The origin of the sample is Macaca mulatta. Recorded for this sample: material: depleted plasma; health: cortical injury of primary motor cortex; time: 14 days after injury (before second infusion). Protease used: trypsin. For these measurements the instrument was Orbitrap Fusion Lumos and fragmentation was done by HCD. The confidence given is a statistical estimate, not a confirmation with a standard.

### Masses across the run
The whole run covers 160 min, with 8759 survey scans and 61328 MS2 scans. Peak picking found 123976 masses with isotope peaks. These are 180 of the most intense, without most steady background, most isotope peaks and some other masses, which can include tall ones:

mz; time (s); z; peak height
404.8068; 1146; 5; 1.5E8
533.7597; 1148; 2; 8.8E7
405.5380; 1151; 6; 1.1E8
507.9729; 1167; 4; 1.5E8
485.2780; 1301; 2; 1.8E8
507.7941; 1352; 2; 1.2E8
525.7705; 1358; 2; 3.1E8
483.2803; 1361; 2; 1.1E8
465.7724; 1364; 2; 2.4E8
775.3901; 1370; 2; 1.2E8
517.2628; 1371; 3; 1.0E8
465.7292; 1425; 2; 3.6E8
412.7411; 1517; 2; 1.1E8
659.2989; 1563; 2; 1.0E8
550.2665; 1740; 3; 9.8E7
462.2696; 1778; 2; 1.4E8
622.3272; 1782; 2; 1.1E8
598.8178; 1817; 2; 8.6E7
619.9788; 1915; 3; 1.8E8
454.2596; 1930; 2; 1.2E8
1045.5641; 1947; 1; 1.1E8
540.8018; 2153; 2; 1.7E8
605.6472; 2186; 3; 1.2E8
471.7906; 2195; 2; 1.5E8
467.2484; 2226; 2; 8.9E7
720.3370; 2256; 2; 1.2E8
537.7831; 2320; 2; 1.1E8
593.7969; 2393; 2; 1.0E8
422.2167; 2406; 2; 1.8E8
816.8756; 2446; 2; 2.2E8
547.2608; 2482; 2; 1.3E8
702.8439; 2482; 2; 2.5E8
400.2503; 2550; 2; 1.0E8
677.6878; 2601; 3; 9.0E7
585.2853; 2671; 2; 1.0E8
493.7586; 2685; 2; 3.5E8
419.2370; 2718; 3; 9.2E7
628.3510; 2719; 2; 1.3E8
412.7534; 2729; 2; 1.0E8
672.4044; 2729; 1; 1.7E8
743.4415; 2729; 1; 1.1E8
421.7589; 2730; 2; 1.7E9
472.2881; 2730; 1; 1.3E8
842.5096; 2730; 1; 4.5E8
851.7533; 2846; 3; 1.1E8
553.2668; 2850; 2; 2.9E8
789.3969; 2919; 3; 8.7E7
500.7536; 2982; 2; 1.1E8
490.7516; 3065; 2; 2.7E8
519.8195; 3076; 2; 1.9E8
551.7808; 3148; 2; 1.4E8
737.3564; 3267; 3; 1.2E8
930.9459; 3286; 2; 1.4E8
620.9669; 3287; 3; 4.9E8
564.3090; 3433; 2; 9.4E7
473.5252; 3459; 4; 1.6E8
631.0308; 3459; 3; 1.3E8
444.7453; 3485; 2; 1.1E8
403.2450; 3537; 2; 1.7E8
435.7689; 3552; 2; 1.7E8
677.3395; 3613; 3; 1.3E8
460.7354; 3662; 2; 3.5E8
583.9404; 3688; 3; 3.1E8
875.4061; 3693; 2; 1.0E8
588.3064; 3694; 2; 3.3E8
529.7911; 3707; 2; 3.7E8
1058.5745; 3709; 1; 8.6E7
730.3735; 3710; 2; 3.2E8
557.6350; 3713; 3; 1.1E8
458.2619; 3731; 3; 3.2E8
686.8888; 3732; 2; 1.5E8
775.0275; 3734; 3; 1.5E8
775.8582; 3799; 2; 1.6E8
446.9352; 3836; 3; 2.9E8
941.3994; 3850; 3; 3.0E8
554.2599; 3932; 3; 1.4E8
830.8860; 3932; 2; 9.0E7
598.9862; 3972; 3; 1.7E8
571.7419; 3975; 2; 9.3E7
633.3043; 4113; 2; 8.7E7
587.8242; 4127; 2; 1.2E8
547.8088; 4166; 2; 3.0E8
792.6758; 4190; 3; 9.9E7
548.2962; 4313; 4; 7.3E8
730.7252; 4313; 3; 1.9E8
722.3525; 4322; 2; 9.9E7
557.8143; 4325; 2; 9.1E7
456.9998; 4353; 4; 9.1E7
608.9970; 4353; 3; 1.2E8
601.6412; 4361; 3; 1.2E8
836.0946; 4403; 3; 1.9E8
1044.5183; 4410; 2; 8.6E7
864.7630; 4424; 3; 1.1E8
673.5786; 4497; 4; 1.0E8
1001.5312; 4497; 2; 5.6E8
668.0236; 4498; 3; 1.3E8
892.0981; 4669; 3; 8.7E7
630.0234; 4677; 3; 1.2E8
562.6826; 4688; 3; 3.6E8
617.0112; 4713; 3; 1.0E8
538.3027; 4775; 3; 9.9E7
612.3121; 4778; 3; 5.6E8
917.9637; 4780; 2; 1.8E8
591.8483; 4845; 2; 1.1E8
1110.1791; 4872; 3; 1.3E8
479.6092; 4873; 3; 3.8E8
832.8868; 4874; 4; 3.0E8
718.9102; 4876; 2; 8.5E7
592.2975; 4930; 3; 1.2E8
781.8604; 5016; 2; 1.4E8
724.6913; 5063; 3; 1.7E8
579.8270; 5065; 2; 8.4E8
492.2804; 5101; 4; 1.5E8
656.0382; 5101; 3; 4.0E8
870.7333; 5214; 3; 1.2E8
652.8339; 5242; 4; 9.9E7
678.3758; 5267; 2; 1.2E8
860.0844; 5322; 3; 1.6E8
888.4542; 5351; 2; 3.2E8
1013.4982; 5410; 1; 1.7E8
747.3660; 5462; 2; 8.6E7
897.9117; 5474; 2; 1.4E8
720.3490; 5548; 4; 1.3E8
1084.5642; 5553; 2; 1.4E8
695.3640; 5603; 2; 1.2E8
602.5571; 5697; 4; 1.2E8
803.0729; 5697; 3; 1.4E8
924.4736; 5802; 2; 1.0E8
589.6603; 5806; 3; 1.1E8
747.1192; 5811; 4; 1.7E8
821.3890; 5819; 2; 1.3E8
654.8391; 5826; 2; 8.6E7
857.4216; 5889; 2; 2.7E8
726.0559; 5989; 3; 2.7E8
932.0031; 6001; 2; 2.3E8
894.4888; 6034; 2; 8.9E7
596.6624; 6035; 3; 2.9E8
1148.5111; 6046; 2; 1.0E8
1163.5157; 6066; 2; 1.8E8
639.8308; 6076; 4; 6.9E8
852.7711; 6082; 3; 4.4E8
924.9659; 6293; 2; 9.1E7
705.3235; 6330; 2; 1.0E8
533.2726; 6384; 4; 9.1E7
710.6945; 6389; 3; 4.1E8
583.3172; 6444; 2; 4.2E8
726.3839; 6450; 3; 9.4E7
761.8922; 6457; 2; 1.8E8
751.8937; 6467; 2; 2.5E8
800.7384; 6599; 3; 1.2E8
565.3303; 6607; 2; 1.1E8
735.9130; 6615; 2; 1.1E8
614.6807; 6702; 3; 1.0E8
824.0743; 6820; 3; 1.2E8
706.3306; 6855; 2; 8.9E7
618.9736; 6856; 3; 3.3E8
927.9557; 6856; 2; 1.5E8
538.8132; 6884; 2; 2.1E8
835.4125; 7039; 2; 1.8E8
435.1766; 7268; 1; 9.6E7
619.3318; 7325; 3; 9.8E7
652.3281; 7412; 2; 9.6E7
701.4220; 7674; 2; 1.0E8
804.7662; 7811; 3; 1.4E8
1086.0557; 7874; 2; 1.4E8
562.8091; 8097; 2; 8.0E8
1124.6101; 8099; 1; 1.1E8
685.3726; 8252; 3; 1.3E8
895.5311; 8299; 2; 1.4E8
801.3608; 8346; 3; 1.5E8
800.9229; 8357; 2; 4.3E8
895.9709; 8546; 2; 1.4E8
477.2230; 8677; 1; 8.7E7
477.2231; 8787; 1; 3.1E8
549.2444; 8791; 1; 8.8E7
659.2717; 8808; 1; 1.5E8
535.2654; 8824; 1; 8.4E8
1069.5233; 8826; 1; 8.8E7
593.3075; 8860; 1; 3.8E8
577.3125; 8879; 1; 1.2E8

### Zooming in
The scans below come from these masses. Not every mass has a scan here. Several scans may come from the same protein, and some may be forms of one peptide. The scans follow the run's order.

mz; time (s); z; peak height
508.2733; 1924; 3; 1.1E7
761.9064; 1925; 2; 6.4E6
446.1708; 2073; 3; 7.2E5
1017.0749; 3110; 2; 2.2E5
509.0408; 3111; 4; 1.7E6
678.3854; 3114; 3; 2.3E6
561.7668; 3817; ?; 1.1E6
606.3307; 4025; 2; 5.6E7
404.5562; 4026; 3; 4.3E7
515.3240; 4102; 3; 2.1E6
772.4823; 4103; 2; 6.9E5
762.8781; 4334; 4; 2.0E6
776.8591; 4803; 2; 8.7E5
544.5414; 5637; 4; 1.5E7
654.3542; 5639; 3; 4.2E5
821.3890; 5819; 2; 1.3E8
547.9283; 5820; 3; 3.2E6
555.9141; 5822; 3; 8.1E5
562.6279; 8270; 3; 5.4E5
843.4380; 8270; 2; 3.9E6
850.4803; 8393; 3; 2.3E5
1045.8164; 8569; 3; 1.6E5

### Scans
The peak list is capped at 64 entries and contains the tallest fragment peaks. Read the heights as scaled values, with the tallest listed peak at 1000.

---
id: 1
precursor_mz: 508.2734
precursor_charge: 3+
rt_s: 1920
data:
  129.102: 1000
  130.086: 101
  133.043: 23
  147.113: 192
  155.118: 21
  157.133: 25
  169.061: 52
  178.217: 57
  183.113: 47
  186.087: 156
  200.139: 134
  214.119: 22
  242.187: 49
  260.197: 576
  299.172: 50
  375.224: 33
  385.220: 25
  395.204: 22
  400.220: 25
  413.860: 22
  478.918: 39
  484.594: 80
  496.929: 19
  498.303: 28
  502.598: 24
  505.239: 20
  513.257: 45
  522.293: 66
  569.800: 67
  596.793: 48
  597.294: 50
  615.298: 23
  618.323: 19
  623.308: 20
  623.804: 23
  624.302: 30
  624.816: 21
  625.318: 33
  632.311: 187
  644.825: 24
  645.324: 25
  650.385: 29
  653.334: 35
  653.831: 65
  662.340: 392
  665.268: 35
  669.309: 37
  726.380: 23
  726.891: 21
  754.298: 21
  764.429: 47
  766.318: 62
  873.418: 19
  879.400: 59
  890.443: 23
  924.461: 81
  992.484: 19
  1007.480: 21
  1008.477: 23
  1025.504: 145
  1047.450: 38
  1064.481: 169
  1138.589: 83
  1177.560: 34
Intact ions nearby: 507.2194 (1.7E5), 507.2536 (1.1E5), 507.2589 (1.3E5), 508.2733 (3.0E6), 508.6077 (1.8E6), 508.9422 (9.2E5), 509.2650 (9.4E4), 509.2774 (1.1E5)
What it could be:
* AKGQLTC(cam)NKFDLK (prob. 99%)
Source protein: Complement C3 (C3, H9EXI6)
What each peak is:
y1-H2O: 129.102
y1-NH3: 130.086
immonium C(cam): 133.043
y1: 147.113
b2-NH3: 183.113
int. GQ: 186.087
b2: 200.139
y2-H2O: 242.187
y2: 260.197
int. GQL: 299.172
y3: 375.224
b4: 385.220
int. GQLT: 400.220
y12+++: 484.594
b5: 498.303
prec-NH3+++: 502.598
int. NKFD: 505.239
y8++: 513.257
y4: 522.293
y9++: 569.800
b11-H2O++: 623.308
b11-H2O++ M+1: 623.804
b11-H2O++ M+2: 624.302
y10-NH3++: 625.318
b11++: 632.311
y5: 650.385
y11-H2O++: 653.334
y11-NH3++: 653.831
y11++: 662.340
y12++: 726.380
y6: 764.429
b8: 873.418
y7: 924.461
y8-NH3: 1008.477
y8: 1025.504
y9: 1138.589

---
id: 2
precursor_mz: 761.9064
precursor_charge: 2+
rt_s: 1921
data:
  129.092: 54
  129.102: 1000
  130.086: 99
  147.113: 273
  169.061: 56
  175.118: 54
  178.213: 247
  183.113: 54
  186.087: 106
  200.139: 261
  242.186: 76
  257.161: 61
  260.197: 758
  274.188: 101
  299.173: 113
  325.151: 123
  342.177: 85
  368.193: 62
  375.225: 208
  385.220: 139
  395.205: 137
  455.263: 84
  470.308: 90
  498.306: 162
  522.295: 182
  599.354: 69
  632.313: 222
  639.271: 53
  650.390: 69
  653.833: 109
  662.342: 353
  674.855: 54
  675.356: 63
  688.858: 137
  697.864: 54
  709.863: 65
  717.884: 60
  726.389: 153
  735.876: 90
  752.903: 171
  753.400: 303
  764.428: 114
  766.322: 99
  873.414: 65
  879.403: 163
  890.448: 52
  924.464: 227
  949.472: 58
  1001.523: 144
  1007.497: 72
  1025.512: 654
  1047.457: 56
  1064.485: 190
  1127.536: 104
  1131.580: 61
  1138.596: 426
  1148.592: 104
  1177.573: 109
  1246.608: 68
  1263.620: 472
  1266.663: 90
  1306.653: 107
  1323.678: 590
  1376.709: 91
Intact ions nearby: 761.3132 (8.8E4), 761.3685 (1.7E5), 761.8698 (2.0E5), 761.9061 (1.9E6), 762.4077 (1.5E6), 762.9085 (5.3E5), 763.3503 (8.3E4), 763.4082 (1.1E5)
The same neutral mass as scan 1, at another charge and at about the same time. The peaks in common include that scan's y4, y5, y6, y7, y8, y9, y11++ and y12++.
What it could be:
* AKGQLTC(cam)NKFDLK (prob. 99%)
Source protein: Complement C3 (C3, H9EXI6)
What each peak is:
y1-H2O: 129.102
y1-NH3: 130.086
y1: 147.113
b2-NH3: 183.113
int. GQ: 186.087
b2: 200.139
y2-H2O: 242.186
b3: 257.161
y2: 260.197
int. GQL: 299.173
b4-NH3: 368.193
y3: 375.225
b4: 385.220
a5: 470.308
b5: 498.306
y4: 522.295
b6: 599.354
b11++: 632.313
y5: 650.390
y11-NH3++: 653.833
y11++: 662.342
b12++: 688.858
y12++: 726.389
prec-H2O++: 752.903
prec-NH3++: 753.400
y6: 764.428
y7: 924.464
b9: 1001.523
y8-H2O: 1007.497
y8: 1025.512
y9: 1138.596
b10: 1148.592
b11: 1263.620
y10: 1266.663
y11-NH3: 1306.653
y11: 1323.678
b12: 1376.709

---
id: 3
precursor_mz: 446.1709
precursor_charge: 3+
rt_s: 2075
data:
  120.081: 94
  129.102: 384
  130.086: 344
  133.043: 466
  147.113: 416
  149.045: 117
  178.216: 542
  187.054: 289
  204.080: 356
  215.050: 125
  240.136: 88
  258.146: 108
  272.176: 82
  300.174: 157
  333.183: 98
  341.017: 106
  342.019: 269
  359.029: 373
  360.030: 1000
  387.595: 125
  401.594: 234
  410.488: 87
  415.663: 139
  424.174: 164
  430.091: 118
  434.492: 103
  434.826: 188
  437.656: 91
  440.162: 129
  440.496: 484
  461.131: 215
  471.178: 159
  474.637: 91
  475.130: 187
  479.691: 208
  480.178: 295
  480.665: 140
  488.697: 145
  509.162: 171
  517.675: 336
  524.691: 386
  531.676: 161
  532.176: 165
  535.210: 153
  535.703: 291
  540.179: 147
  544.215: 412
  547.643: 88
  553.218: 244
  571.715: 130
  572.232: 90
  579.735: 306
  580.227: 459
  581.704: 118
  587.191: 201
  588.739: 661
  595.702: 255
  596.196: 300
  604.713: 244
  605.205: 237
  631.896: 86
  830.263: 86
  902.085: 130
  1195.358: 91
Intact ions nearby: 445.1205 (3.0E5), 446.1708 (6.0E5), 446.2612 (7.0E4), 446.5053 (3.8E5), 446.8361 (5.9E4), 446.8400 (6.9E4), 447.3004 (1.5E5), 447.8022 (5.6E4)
What it could be:
* C(cam)AEENC(cam)FIQK, carrying a calcium ion in place of two protons (+37.947 Da) at an undetermined site (prob. 40%)
* another sequence or form (prob. 60%)
Source protein: Complement C3 (C3, H9EXI6), if the peptide is right
What each peak is:
immonium F: 120.081
y1-H2O: 129.102
y1-NH3: 130.086
a1: 133.043
y1: 147.113
a2: 204.080
y2-NH3: 258.146
prec-H2O+++: 440.162
prec-NH3+++: 440.496
y7-H2O++: 479.691
y7-NH3++: 480.178
y7++: 488.697
y8-H2O++: 544.215
y8++: 553.218
y9-H2O++: 579.735
y9-NH3++: 580.227
y9++: 588.739

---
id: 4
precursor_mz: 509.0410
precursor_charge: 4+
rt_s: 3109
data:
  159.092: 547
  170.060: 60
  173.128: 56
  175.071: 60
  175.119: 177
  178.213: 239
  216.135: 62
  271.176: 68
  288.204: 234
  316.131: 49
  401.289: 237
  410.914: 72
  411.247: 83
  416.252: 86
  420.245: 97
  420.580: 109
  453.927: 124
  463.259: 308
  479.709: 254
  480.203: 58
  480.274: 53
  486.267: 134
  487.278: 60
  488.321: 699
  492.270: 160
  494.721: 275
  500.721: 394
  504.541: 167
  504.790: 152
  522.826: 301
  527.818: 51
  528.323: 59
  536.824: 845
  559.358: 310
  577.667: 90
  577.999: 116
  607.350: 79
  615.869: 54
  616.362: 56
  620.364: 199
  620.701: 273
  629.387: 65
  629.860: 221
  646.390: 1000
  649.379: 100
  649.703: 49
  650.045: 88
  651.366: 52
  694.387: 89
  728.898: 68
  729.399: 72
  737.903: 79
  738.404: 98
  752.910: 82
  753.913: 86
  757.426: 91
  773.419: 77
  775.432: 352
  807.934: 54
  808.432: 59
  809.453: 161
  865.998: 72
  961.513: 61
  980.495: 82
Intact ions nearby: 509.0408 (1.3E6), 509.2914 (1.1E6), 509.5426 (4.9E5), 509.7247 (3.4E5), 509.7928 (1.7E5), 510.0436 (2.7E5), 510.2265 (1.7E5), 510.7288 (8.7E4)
What it could be:
* SSKIIHRIHWESASLLR (prob. 99%)
Source protein: Complement C3 (C3, H9EXI6)
What each peak is:
immonium W: 159.092
b2: 175.071
y1: 175.119
int. SK: 216.135
y2-NH3: 271.176
y2: 288.204
int. WE: 316.131
y3: 401.289
b4: 416.252
b10+++: 420.245
b10+++ M+1: 420.580
b11+++: 463.259
y4: 488.321
b12+++: 492.270
prec-H2O++++: 504.541
prec-NH3++++: 504.790
b9-H2O++: 527.818
b9-H2O++ M+1: 528.323
b9++: 536.824
y5: 559.358
y14+++: 577.667
y14+++ M+1: 577.999
y15+++: 620.364
y15+++ M+1: 620.701
b10++: 629.860
y6: 646.390
y16+++: 649.379
b11++: 694.387
b12-H2O++: 728.898
b12-H2O++ M+1: 729.399
b12++: 737.903
b12++ M+1: 738.404
y12++: 752.910
y7-H2O: 757.426
b13++: 773.419
y7: 775.432
b14-H2O++: 807.934
b14-H2O++ M+1: 808.432
y13++: 809.453
y14++: 865.998
y8: 961.513

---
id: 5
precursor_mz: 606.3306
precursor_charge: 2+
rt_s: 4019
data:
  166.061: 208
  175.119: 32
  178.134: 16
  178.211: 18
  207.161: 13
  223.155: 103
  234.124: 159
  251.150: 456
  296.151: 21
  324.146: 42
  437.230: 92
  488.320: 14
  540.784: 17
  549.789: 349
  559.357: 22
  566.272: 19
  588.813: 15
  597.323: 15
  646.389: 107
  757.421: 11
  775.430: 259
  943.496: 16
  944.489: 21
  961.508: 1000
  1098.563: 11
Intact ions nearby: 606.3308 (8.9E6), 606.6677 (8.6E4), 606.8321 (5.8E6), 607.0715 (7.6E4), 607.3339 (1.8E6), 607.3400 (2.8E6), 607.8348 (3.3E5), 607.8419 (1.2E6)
Against scan 4, the neutral mass is about 821.49 Da lighter. Recurring here: that scan's y1, y4, y5, y6, y7 and y8.
What it could be:
* IHWESASLLR (prob. 99%)
Source protein: Complement C3 (C3, H9EXI6)
What each peak is:
y1: 175.119
a2: 223.155
b2: 251.150
int. HW-CO: 296.151
int. HW: 324.146
b3: 437.230
y4: 488.320
y9-H2O++: 540.784
y9++: 549.789
y5: 559.357
b4: 566.272
prec-H2O++: 597.323
y6: 646.389
y7-H2O: 757.421
y7: 775.430
y8-H2O: 943.496
y8-NH3: 944.489
y8: 961.508
y9: 1098.563

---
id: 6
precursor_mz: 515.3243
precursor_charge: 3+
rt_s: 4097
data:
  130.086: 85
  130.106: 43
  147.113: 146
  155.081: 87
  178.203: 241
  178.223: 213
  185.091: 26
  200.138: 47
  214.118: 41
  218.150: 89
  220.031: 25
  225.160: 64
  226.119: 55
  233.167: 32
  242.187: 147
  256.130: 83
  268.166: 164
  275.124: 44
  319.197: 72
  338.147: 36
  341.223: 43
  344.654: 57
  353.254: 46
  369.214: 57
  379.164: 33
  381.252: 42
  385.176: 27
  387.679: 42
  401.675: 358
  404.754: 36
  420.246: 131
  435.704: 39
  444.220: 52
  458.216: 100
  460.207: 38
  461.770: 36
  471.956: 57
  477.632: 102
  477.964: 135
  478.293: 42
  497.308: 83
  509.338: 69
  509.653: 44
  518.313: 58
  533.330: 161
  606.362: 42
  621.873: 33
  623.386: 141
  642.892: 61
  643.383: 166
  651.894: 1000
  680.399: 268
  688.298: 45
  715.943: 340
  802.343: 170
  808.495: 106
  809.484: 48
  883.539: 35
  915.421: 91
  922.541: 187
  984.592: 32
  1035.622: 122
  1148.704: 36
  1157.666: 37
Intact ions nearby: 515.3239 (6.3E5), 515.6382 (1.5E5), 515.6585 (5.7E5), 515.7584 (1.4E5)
What it could be:
* LKGPLLNKFLTTAK (prob. 99%)
Source protein: Complement C3 (C3, H9EXI6)
What each peak is:
y1-NH3: 130.086
y1: 147.113
int. GP: 155.081
y2-H2O: 200.138
y2: 218.150
b2-NH3: 225.160
b2: 242.187
int. GPL: 268.166
y3: 319.197
int. GPLL: 381.252
y7++: 404.754
y4: 420.246
y8++: 461.770
y13+++: 477.632
y13+++ M+1: 477.964
prec-NH3+++: 509.653
y9++: 518.313
y5: 533.330
y11++: 623.386
y12-H2O++: 642.892
y12-NH3++: 643.383
y12++: 651.894
y6: 680.399
y13++: 715.943
y7: 808.495
y8: 922.541
y9: 1035.622
y10: 1148.704

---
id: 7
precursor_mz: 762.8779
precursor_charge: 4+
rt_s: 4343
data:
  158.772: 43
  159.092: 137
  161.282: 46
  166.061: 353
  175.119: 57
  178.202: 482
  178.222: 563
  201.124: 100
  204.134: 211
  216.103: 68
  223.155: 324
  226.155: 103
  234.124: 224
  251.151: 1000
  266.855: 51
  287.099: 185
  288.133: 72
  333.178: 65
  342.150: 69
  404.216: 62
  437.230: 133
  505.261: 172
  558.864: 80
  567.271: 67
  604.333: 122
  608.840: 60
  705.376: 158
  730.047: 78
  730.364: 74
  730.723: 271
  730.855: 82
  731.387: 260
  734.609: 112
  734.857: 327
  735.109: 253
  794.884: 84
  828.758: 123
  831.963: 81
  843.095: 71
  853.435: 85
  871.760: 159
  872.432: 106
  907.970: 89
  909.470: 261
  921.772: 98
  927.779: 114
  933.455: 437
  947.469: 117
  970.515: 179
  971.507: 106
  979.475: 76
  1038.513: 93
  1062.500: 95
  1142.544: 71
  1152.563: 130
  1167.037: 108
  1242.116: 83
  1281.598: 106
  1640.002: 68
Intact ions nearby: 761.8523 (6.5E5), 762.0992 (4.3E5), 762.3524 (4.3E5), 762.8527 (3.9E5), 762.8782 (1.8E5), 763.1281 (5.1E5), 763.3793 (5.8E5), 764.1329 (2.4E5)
What it could be:
* IHWESASLLRSEETKENEGFTVTAEGK (prob. 99%)
Source protein: Complement C3 (C3, H9EXI6)
What each peak is:
immonium W: 159.092
y2: 204.134
a2: 223.155
b2: 251.151
y3: 333.178
y4: 404.216
b3: 437.230
y5: 505.261
y6: 604.333
y7: 705.376
y26++++: 734.609
y26++++ M+1: 734.857
y26++++ M+2: 735.109
y9: 909.470
y25+++: 933.455
y10: 1038.513
y11: 1152.563
y23++: 1242.116
y12: 1281.598

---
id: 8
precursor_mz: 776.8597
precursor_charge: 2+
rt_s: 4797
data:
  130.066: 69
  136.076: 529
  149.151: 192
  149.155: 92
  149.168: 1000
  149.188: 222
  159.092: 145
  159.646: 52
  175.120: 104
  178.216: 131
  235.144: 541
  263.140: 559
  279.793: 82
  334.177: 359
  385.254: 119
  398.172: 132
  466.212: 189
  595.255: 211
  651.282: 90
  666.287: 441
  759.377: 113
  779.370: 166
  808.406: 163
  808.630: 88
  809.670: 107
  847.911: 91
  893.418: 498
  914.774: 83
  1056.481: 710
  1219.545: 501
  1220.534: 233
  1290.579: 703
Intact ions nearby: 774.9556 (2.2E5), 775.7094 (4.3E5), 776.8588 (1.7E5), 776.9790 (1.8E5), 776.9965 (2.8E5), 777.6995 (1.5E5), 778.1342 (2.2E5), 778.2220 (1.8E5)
What it could be:
* VYAYYNLAESCTR (prob. 99%)
Source protein: Complement C3 (C3, H9EXI6)
What each peak is:
immonium Y: 136.076
y1: 175.120
a2: 235.144
b2: 263.140
b3: 334.177
int. YAY: 398.172
y4: 466.212
y5: 595.255
y6: 666.287
y7: 779.370
y8: 893.418
y9: 1056.481
y10: 1219.545
y11: 1290.579

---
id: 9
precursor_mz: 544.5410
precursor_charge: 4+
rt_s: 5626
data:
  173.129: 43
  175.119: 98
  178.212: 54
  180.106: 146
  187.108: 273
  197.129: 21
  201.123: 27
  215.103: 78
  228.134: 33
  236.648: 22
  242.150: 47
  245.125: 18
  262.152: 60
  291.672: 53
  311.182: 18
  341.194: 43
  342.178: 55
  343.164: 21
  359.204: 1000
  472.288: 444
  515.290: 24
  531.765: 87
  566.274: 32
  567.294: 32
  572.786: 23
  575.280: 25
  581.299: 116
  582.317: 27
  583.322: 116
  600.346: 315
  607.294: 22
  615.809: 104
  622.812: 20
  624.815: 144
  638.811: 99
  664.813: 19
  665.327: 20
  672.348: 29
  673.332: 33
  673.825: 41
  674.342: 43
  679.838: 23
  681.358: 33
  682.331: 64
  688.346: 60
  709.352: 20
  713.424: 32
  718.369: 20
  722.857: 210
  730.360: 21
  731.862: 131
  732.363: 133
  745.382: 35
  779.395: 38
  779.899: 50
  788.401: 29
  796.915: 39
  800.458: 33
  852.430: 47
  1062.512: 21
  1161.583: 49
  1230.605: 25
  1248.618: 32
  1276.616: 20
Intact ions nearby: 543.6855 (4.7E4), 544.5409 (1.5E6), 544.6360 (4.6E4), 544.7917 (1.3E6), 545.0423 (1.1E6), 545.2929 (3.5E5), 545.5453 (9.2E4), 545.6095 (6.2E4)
What it could be:
* DVPDHKELNLDVSIQLPSR (prob. 50%)
* DVPDHKELNLDVSLQLPSR (prob. 50%)
Source protein: Complement C3 (C3, H9EXI6)
What each peak is (best match):
int. SI-CO: 173.129
y1: 175.119
y3++: 180.106
a2: 187.108
int. VP: 197.129
int. SI: 201.123
b2: 215.103
y4-NH3++: 228.134
y4++: 236.648
int. IQ: 242.150
y2-NH3: 245.125
y2: 262.152
y5-H2O++: 291.672
y3-H2O: 341.194
y3-NH3: 342.178
int. NLD: 343.164
y3: 359.204
y4: 472.288
b10-NH3++: 572.786
b10++: 581.299
y5-NH3: 583.322
y5: 600.346
b11++: 638.811
b12-NH3++: 679.838
b12++: 688.346
y6: 713.424
b13-H2O++: 722.857
b13++: 731.862
b13++ M+1: 732.363
b14-H2O++: 779.395
b14-NH3++: 779.899
b14++: 788.401
y7: 800.458
b15++: 852.430
b10: 1161.583
a11: 1248.618
b11: 1276.616

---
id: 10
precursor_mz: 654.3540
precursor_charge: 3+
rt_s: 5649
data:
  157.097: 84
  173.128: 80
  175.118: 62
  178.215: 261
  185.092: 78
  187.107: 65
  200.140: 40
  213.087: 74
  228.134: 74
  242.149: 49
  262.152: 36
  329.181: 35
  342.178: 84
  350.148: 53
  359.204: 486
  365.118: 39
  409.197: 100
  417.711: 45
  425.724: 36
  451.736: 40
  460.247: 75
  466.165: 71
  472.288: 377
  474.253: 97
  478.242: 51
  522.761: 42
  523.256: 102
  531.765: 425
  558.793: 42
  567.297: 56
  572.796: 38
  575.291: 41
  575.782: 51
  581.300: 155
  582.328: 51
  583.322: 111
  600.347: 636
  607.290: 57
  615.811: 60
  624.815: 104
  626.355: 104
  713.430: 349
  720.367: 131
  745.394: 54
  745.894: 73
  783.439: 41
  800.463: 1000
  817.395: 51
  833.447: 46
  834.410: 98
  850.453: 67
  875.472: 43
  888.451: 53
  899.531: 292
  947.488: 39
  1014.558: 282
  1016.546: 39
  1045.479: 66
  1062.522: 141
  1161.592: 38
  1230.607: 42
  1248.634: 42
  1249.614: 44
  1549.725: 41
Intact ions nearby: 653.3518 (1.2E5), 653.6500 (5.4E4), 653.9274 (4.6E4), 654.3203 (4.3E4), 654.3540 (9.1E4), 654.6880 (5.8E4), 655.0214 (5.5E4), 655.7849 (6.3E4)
What it could be:
* PDHKELNLDVSIQLPSR (prob. 50%)
* PDHKELNLDVSLQLPSR (prob. 50%)
Source protein: Complement C3 (C3, H9EXI6)
What each peak is (best match):
y1: 175.118
a2: 185.092
int. VS: 187.107
b2: 213.087
y4-NH3++: 228.134
int. IQ: 242.149
y2: 262.152
int. SIQ: 329.181
y3-NH3: 342.178
b3: 350.148
y3: 359.204
b7-NH3++: 409.197
b7++: 417.711
y4: 472.288
b8++: 474.253
b4: 478.242
b9-H2O++: 522.761
b9-NH3++: 523.256
b9++: 531.765
b10++: 581.300
y5-NH3: 583.322
y5: 600.347
b5: 607.290
b11-H2O++: 615.811
b11++: 624.815
y6: 713.430
b6: 720.367
b13++: 745.394
b13++ M+1: 745.894
y7-NH3: 783.439
y7: 800.463
b7: 834.410
b15++: 850.453
y8: 899.531
b8: 947.488
y9: 1014.558
b9: 1062.522
b10: 1161.592
b11-H2O: 1230.607
b11: 1248.634

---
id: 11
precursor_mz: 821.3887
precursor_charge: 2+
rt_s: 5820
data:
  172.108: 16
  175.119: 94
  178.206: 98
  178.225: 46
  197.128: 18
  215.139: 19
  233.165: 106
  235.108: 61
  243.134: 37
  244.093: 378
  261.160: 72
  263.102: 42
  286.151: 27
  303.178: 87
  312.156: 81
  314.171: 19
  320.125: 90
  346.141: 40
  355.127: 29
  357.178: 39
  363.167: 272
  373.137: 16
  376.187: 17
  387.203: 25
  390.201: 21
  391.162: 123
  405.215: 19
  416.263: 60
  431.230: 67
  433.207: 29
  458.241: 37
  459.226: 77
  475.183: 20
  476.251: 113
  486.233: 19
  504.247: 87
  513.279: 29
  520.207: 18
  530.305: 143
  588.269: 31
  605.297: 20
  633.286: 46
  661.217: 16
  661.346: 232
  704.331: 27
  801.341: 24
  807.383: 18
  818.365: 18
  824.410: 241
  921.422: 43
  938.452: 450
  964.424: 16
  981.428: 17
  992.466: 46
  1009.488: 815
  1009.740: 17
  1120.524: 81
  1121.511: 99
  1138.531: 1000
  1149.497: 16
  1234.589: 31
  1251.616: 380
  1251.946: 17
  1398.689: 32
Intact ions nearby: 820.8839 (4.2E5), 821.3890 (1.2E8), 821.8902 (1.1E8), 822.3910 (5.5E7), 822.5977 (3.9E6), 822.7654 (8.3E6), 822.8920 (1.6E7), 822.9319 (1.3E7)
What it could be:
* AGDFLEANYMNLQR (prob. 99%)
Source protein: Complement C3 (C3, H9EXI6)
What each peak is:
y1: 175.119
int. LE-CO: 215.139
int. FL-CO: 233.165
int. DF-CO: 235.108
int. LE: 243.134
b3: 244.093
int. FL: 261.160
int. DF: 263.102
y2-NH3: 286.151
y2: 303.178
int. LEA: 314.171
int. GDF: 320.125
a4: 363.167
int. DFL: 376.187
int. FLE: 390.201
b4: 391.162
y3: 416.263
int. GDFL: 433.207
a5: 476.251
b5-H2O: 486.233
b5: 504.247
y4-NH3: 513.279
y4: 530.305
a6: 605.297
b6: 633.286
y5: 661.346
b7: 704.331
b8-NH3: 801.341
y6-NH3: 807.383
b8: 818.365
y6: 824.410
y7-NH3: 921.422
y7: 938.452
b9: 981.428
y8-NH3: 992.466
y8: 1009.488
y9-H2O: 1120.524
y9-NH3: 1121.511
y9: 1138.531
y10-NH3: 1234.589
y10: 1251.616
y11: 1398.689

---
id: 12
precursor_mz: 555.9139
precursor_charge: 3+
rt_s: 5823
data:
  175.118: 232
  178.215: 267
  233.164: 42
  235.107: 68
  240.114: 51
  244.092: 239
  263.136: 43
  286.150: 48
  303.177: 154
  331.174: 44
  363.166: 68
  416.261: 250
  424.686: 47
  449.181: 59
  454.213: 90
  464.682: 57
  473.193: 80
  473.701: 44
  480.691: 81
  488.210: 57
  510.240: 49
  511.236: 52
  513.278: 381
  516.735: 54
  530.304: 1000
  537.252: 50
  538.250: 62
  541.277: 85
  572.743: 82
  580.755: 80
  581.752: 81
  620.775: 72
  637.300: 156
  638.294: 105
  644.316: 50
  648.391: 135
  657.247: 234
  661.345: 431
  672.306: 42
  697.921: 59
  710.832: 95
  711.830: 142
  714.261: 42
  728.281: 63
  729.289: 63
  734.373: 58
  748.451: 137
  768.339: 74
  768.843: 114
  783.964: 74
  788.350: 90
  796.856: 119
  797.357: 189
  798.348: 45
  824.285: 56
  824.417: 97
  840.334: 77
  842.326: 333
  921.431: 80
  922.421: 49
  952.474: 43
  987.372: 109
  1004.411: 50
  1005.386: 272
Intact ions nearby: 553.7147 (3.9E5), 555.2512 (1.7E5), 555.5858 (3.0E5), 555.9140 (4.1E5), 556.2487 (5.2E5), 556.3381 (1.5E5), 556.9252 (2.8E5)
Relative to scan 11, the neutral mass is about 23.96 Da heavier. Shared peaks include that scan's b3, y1, y2, y3, y4, y5 and y6. Moved by the same mass: that scan's b6 to 657.247, b7 to 728.281, b8 to 842.326, b9 to 1005.386.
What it could be:
* AGDFLEANYMNLQR, carrying an aluminium ion in place of three protons (+23.958 Da) at an undetermined site (prob. 90%)
Source protein: Complement C3 (C3, H9EXI6)
What each peak is:
y1: 175.118
b3: 244.092
y2-NH3: 286.150
y2: 303.177
y5++: 331.174
y3: 416.261
y4-NH3: 513.278
y4: 530.304
y9-H2O++: 572.743
y9++: 581.752
y10++: 638.294
y5-NH3: 644.316
b6: 657.247
y5: 661.345
y11++: 711.830
b7: 728.281
y6: 824.417
b8: 842.326
y7-NH3: 921.431
b9-H2O: 987.372
b9: 1005.386

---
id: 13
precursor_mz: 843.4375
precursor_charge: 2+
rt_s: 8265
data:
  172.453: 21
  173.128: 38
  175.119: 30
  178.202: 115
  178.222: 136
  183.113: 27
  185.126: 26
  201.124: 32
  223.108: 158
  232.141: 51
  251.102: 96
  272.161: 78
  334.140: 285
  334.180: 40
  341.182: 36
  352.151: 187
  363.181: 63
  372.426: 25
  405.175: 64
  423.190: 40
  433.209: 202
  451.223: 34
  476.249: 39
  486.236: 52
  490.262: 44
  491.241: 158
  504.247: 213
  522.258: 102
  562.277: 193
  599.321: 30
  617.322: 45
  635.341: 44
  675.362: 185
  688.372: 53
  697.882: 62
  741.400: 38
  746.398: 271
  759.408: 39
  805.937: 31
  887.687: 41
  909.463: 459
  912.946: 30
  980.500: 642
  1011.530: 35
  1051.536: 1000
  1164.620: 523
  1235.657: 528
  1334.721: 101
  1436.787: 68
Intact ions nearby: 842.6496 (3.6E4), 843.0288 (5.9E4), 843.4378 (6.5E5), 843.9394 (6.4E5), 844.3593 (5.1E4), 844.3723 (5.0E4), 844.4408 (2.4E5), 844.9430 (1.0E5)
What it could be:
* SYTVAIAAYALAQMGR (prob. 99%)
Source protein: Complement C3 (C3, H9EXI6)
What each peak is:
int. TV-CO: 173.128
y1: 175.119
int. TV-H2O: 183.113
int. TV: 201.124
a2: 223.108
y2: 232.141
b2: 251.102
int. TVA: 272.161
b3-H2O: 334.140
b3: 352.151
y3: 363.181
b4-H2O: 433.209
b4: 451.223
y4: 491.241
b5-H2O: 504.247
b5: 522.258
y5: 562.277
b6: 635.341
y6: 675.362
b7-H2O: 688.372
y7: 746.398
b8-H2O: 759.408
y8: 909.463
y9: 980.500
y10: 1051.536
y11: 1164.620
y12: 1235.657
y13: 1334.721

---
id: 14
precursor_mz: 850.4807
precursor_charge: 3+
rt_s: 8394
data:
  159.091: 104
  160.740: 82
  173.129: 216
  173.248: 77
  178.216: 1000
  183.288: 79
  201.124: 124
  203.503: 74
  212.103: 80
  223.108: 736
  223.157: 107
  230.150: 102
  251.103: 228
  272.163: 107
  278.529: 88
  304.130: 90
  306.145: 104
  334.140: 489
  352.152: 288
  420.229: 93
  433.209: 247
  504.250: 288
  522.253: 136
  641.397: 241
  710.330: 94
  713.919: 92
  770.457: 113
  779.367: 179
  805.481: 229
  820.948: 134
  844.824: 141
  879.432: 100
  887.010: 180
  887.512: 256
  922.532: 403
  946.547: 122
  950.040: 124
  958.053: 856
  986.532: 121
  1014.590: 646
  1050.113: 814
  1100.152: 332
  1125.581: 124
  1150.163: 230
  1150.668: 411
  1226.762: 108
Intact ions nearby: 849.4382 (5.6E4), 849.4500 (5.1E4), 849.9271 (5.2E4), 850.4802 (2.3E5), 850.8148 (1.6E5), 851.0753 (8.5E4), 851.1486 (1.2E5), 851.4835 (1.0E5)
Relative to scan 13, the neutral mass is about 863.56 Da heavier. Shared peaks include that scan's b2, b3 and b5.
What it could be:
* SYTVAIAAYALAQMGRLKGPLLNK (prob. 90%)
Source protein: Complement C3 (C3, H9EXI6)
What each peak is:
int. TV-CO: 173.129
int. TV: 201.124
a2: 223.108
b2: 251.103
int. AAY: 306.145
b3-H2O: 334.140
b3: 352.152
b4-H2O: 433.209
b5-H2O: 504.250
b5: 522.253
y6: 641.397
y15++: 805.481
y16++: 887.010
y16++ M+1: 887.512
y17++: 922.532
y18++: 958.053
y19++: 1014.590
y20++: 1050.113
y22++: 1150.163
y22++ M+1: 1150.668

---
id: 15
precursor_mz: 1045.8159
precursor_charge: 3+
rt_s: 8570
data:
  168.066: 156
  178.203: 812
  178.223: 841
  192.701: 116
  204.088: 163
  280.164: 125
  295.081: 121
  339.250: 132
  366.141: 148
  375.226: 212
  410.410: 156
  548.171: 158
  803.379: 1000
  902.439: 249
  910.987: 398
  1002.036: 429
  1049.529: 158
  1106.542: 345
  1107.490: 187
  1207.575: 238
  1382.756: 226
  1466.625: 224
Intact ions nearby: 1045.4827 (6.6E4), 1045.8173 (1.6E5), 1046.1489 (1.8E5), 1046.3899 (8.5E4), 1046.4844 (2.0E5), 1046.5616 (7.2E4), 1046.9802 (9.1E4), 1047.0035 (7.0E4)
What it could be:
* YRGDQDATMSILDISMMTGFVPDTDDLK (prob. 60%)
* another sequence or form (prob. 40%)
Source protein: Complement C3 (C3, H9EXI6), if the peptide is right
What each peak is:
y3: 375.226
y7: 803.379
y8: 902.439
y9: 1049.529
y10: 1106.542
y11: 1207.575

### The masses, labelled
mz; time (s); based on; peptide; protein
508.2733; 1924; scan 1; AKGQLTC(cam)NKFDLK; Complement C3 (H9EXI6)
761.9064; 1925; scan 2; AKGQLTC(cam)NKFDLK; Complement C3 (H9EXI6)
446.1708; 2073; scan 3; C(cam)AEENC(cam)FIQK, carrying a calcium ion in place of two protons (+37.947 Da) at an undetermined site (only a guess); Complement C3 (H9EXI6), if the peptide is right
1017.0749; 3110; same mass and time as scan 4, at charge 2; SSKIIHRIHWESASLLR; Complement C3 (H9EXI6)
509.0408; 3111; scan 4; SSKIIHRIHWESASLLR; Complement C3 (H9EXI6)
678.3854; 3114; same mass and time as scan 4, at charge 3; SSKIIHRIHWESASLLR; Complement C3 (H9EXI6)
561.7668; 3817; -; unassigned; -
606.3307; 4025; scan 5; IHWESASLLR; Complement C3 (H9EXI6)
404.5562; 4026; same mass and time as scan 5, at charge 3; IHWESASLLR; Complement C3 (H9EXI6)
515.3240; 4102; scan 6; LKGPLLNKFLTTAK; Complement C3 (H9EXI6)
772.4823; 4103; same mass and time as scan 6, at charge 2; LKGPLLNKFLTTAK; Complement C3 (H9EXI6)
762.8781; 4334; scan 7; IHWESASLLRSEETKENEGFTVTAEGK; Complement C3 (H9EXI6)
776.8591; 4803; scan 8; VYAYYNLAESCTR; Complement C3 (H9EXI6)
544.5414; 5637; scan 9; DVPDHKELNLDVSIQLPSR (I or L uncertain); Complement C3 (H9EXI6)
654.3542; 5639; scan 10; PDHKELNLDVSIQLPSR (I or L uncertain); Complement C3 (H9EXI6)
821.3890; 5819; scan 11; AGDFLEANYMNLQR; Complement C3 (H9EXI6)
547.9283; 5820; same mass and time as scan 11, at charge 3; AGDFLEANYMNLQR; Complement C3 (H9EXI6)
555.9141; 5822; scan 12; AGDFLEANYMNLQR + an aluminium ion in place of three protons (+23.958 Da) (site open); Complement C3 (H9EXI6)
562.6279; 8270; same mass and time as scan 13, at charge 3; SYTVAIAAYALAQMGR; Complement C3 (H9EXI6)
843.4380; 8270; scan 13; SYTVAIAAYALAQMGR; Complement C3 (H9EXI6)
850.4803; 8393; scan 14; SYTVAIAAYALAQMGRLKGPLLNK; Complement C3 (H9EXI6)
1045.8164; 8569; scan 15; YRGDQDATMSILDISMMTGFVPDTDDLK (uncertain); Complement C3 (H9EXI6), if the peptide is right

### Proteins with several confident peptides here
- Scans 1, 2, 4, 5, 6, 7, 8, 9, 10, 11, 12, 13 and 14: 11 peptides of Complement C3 (C3, H9EXI6). These scans cover residues 1172-1215, 1285-1337, 1352-1364 and 1479-1491 of its 1663 residues. Scans 3 and 15 may belong here too.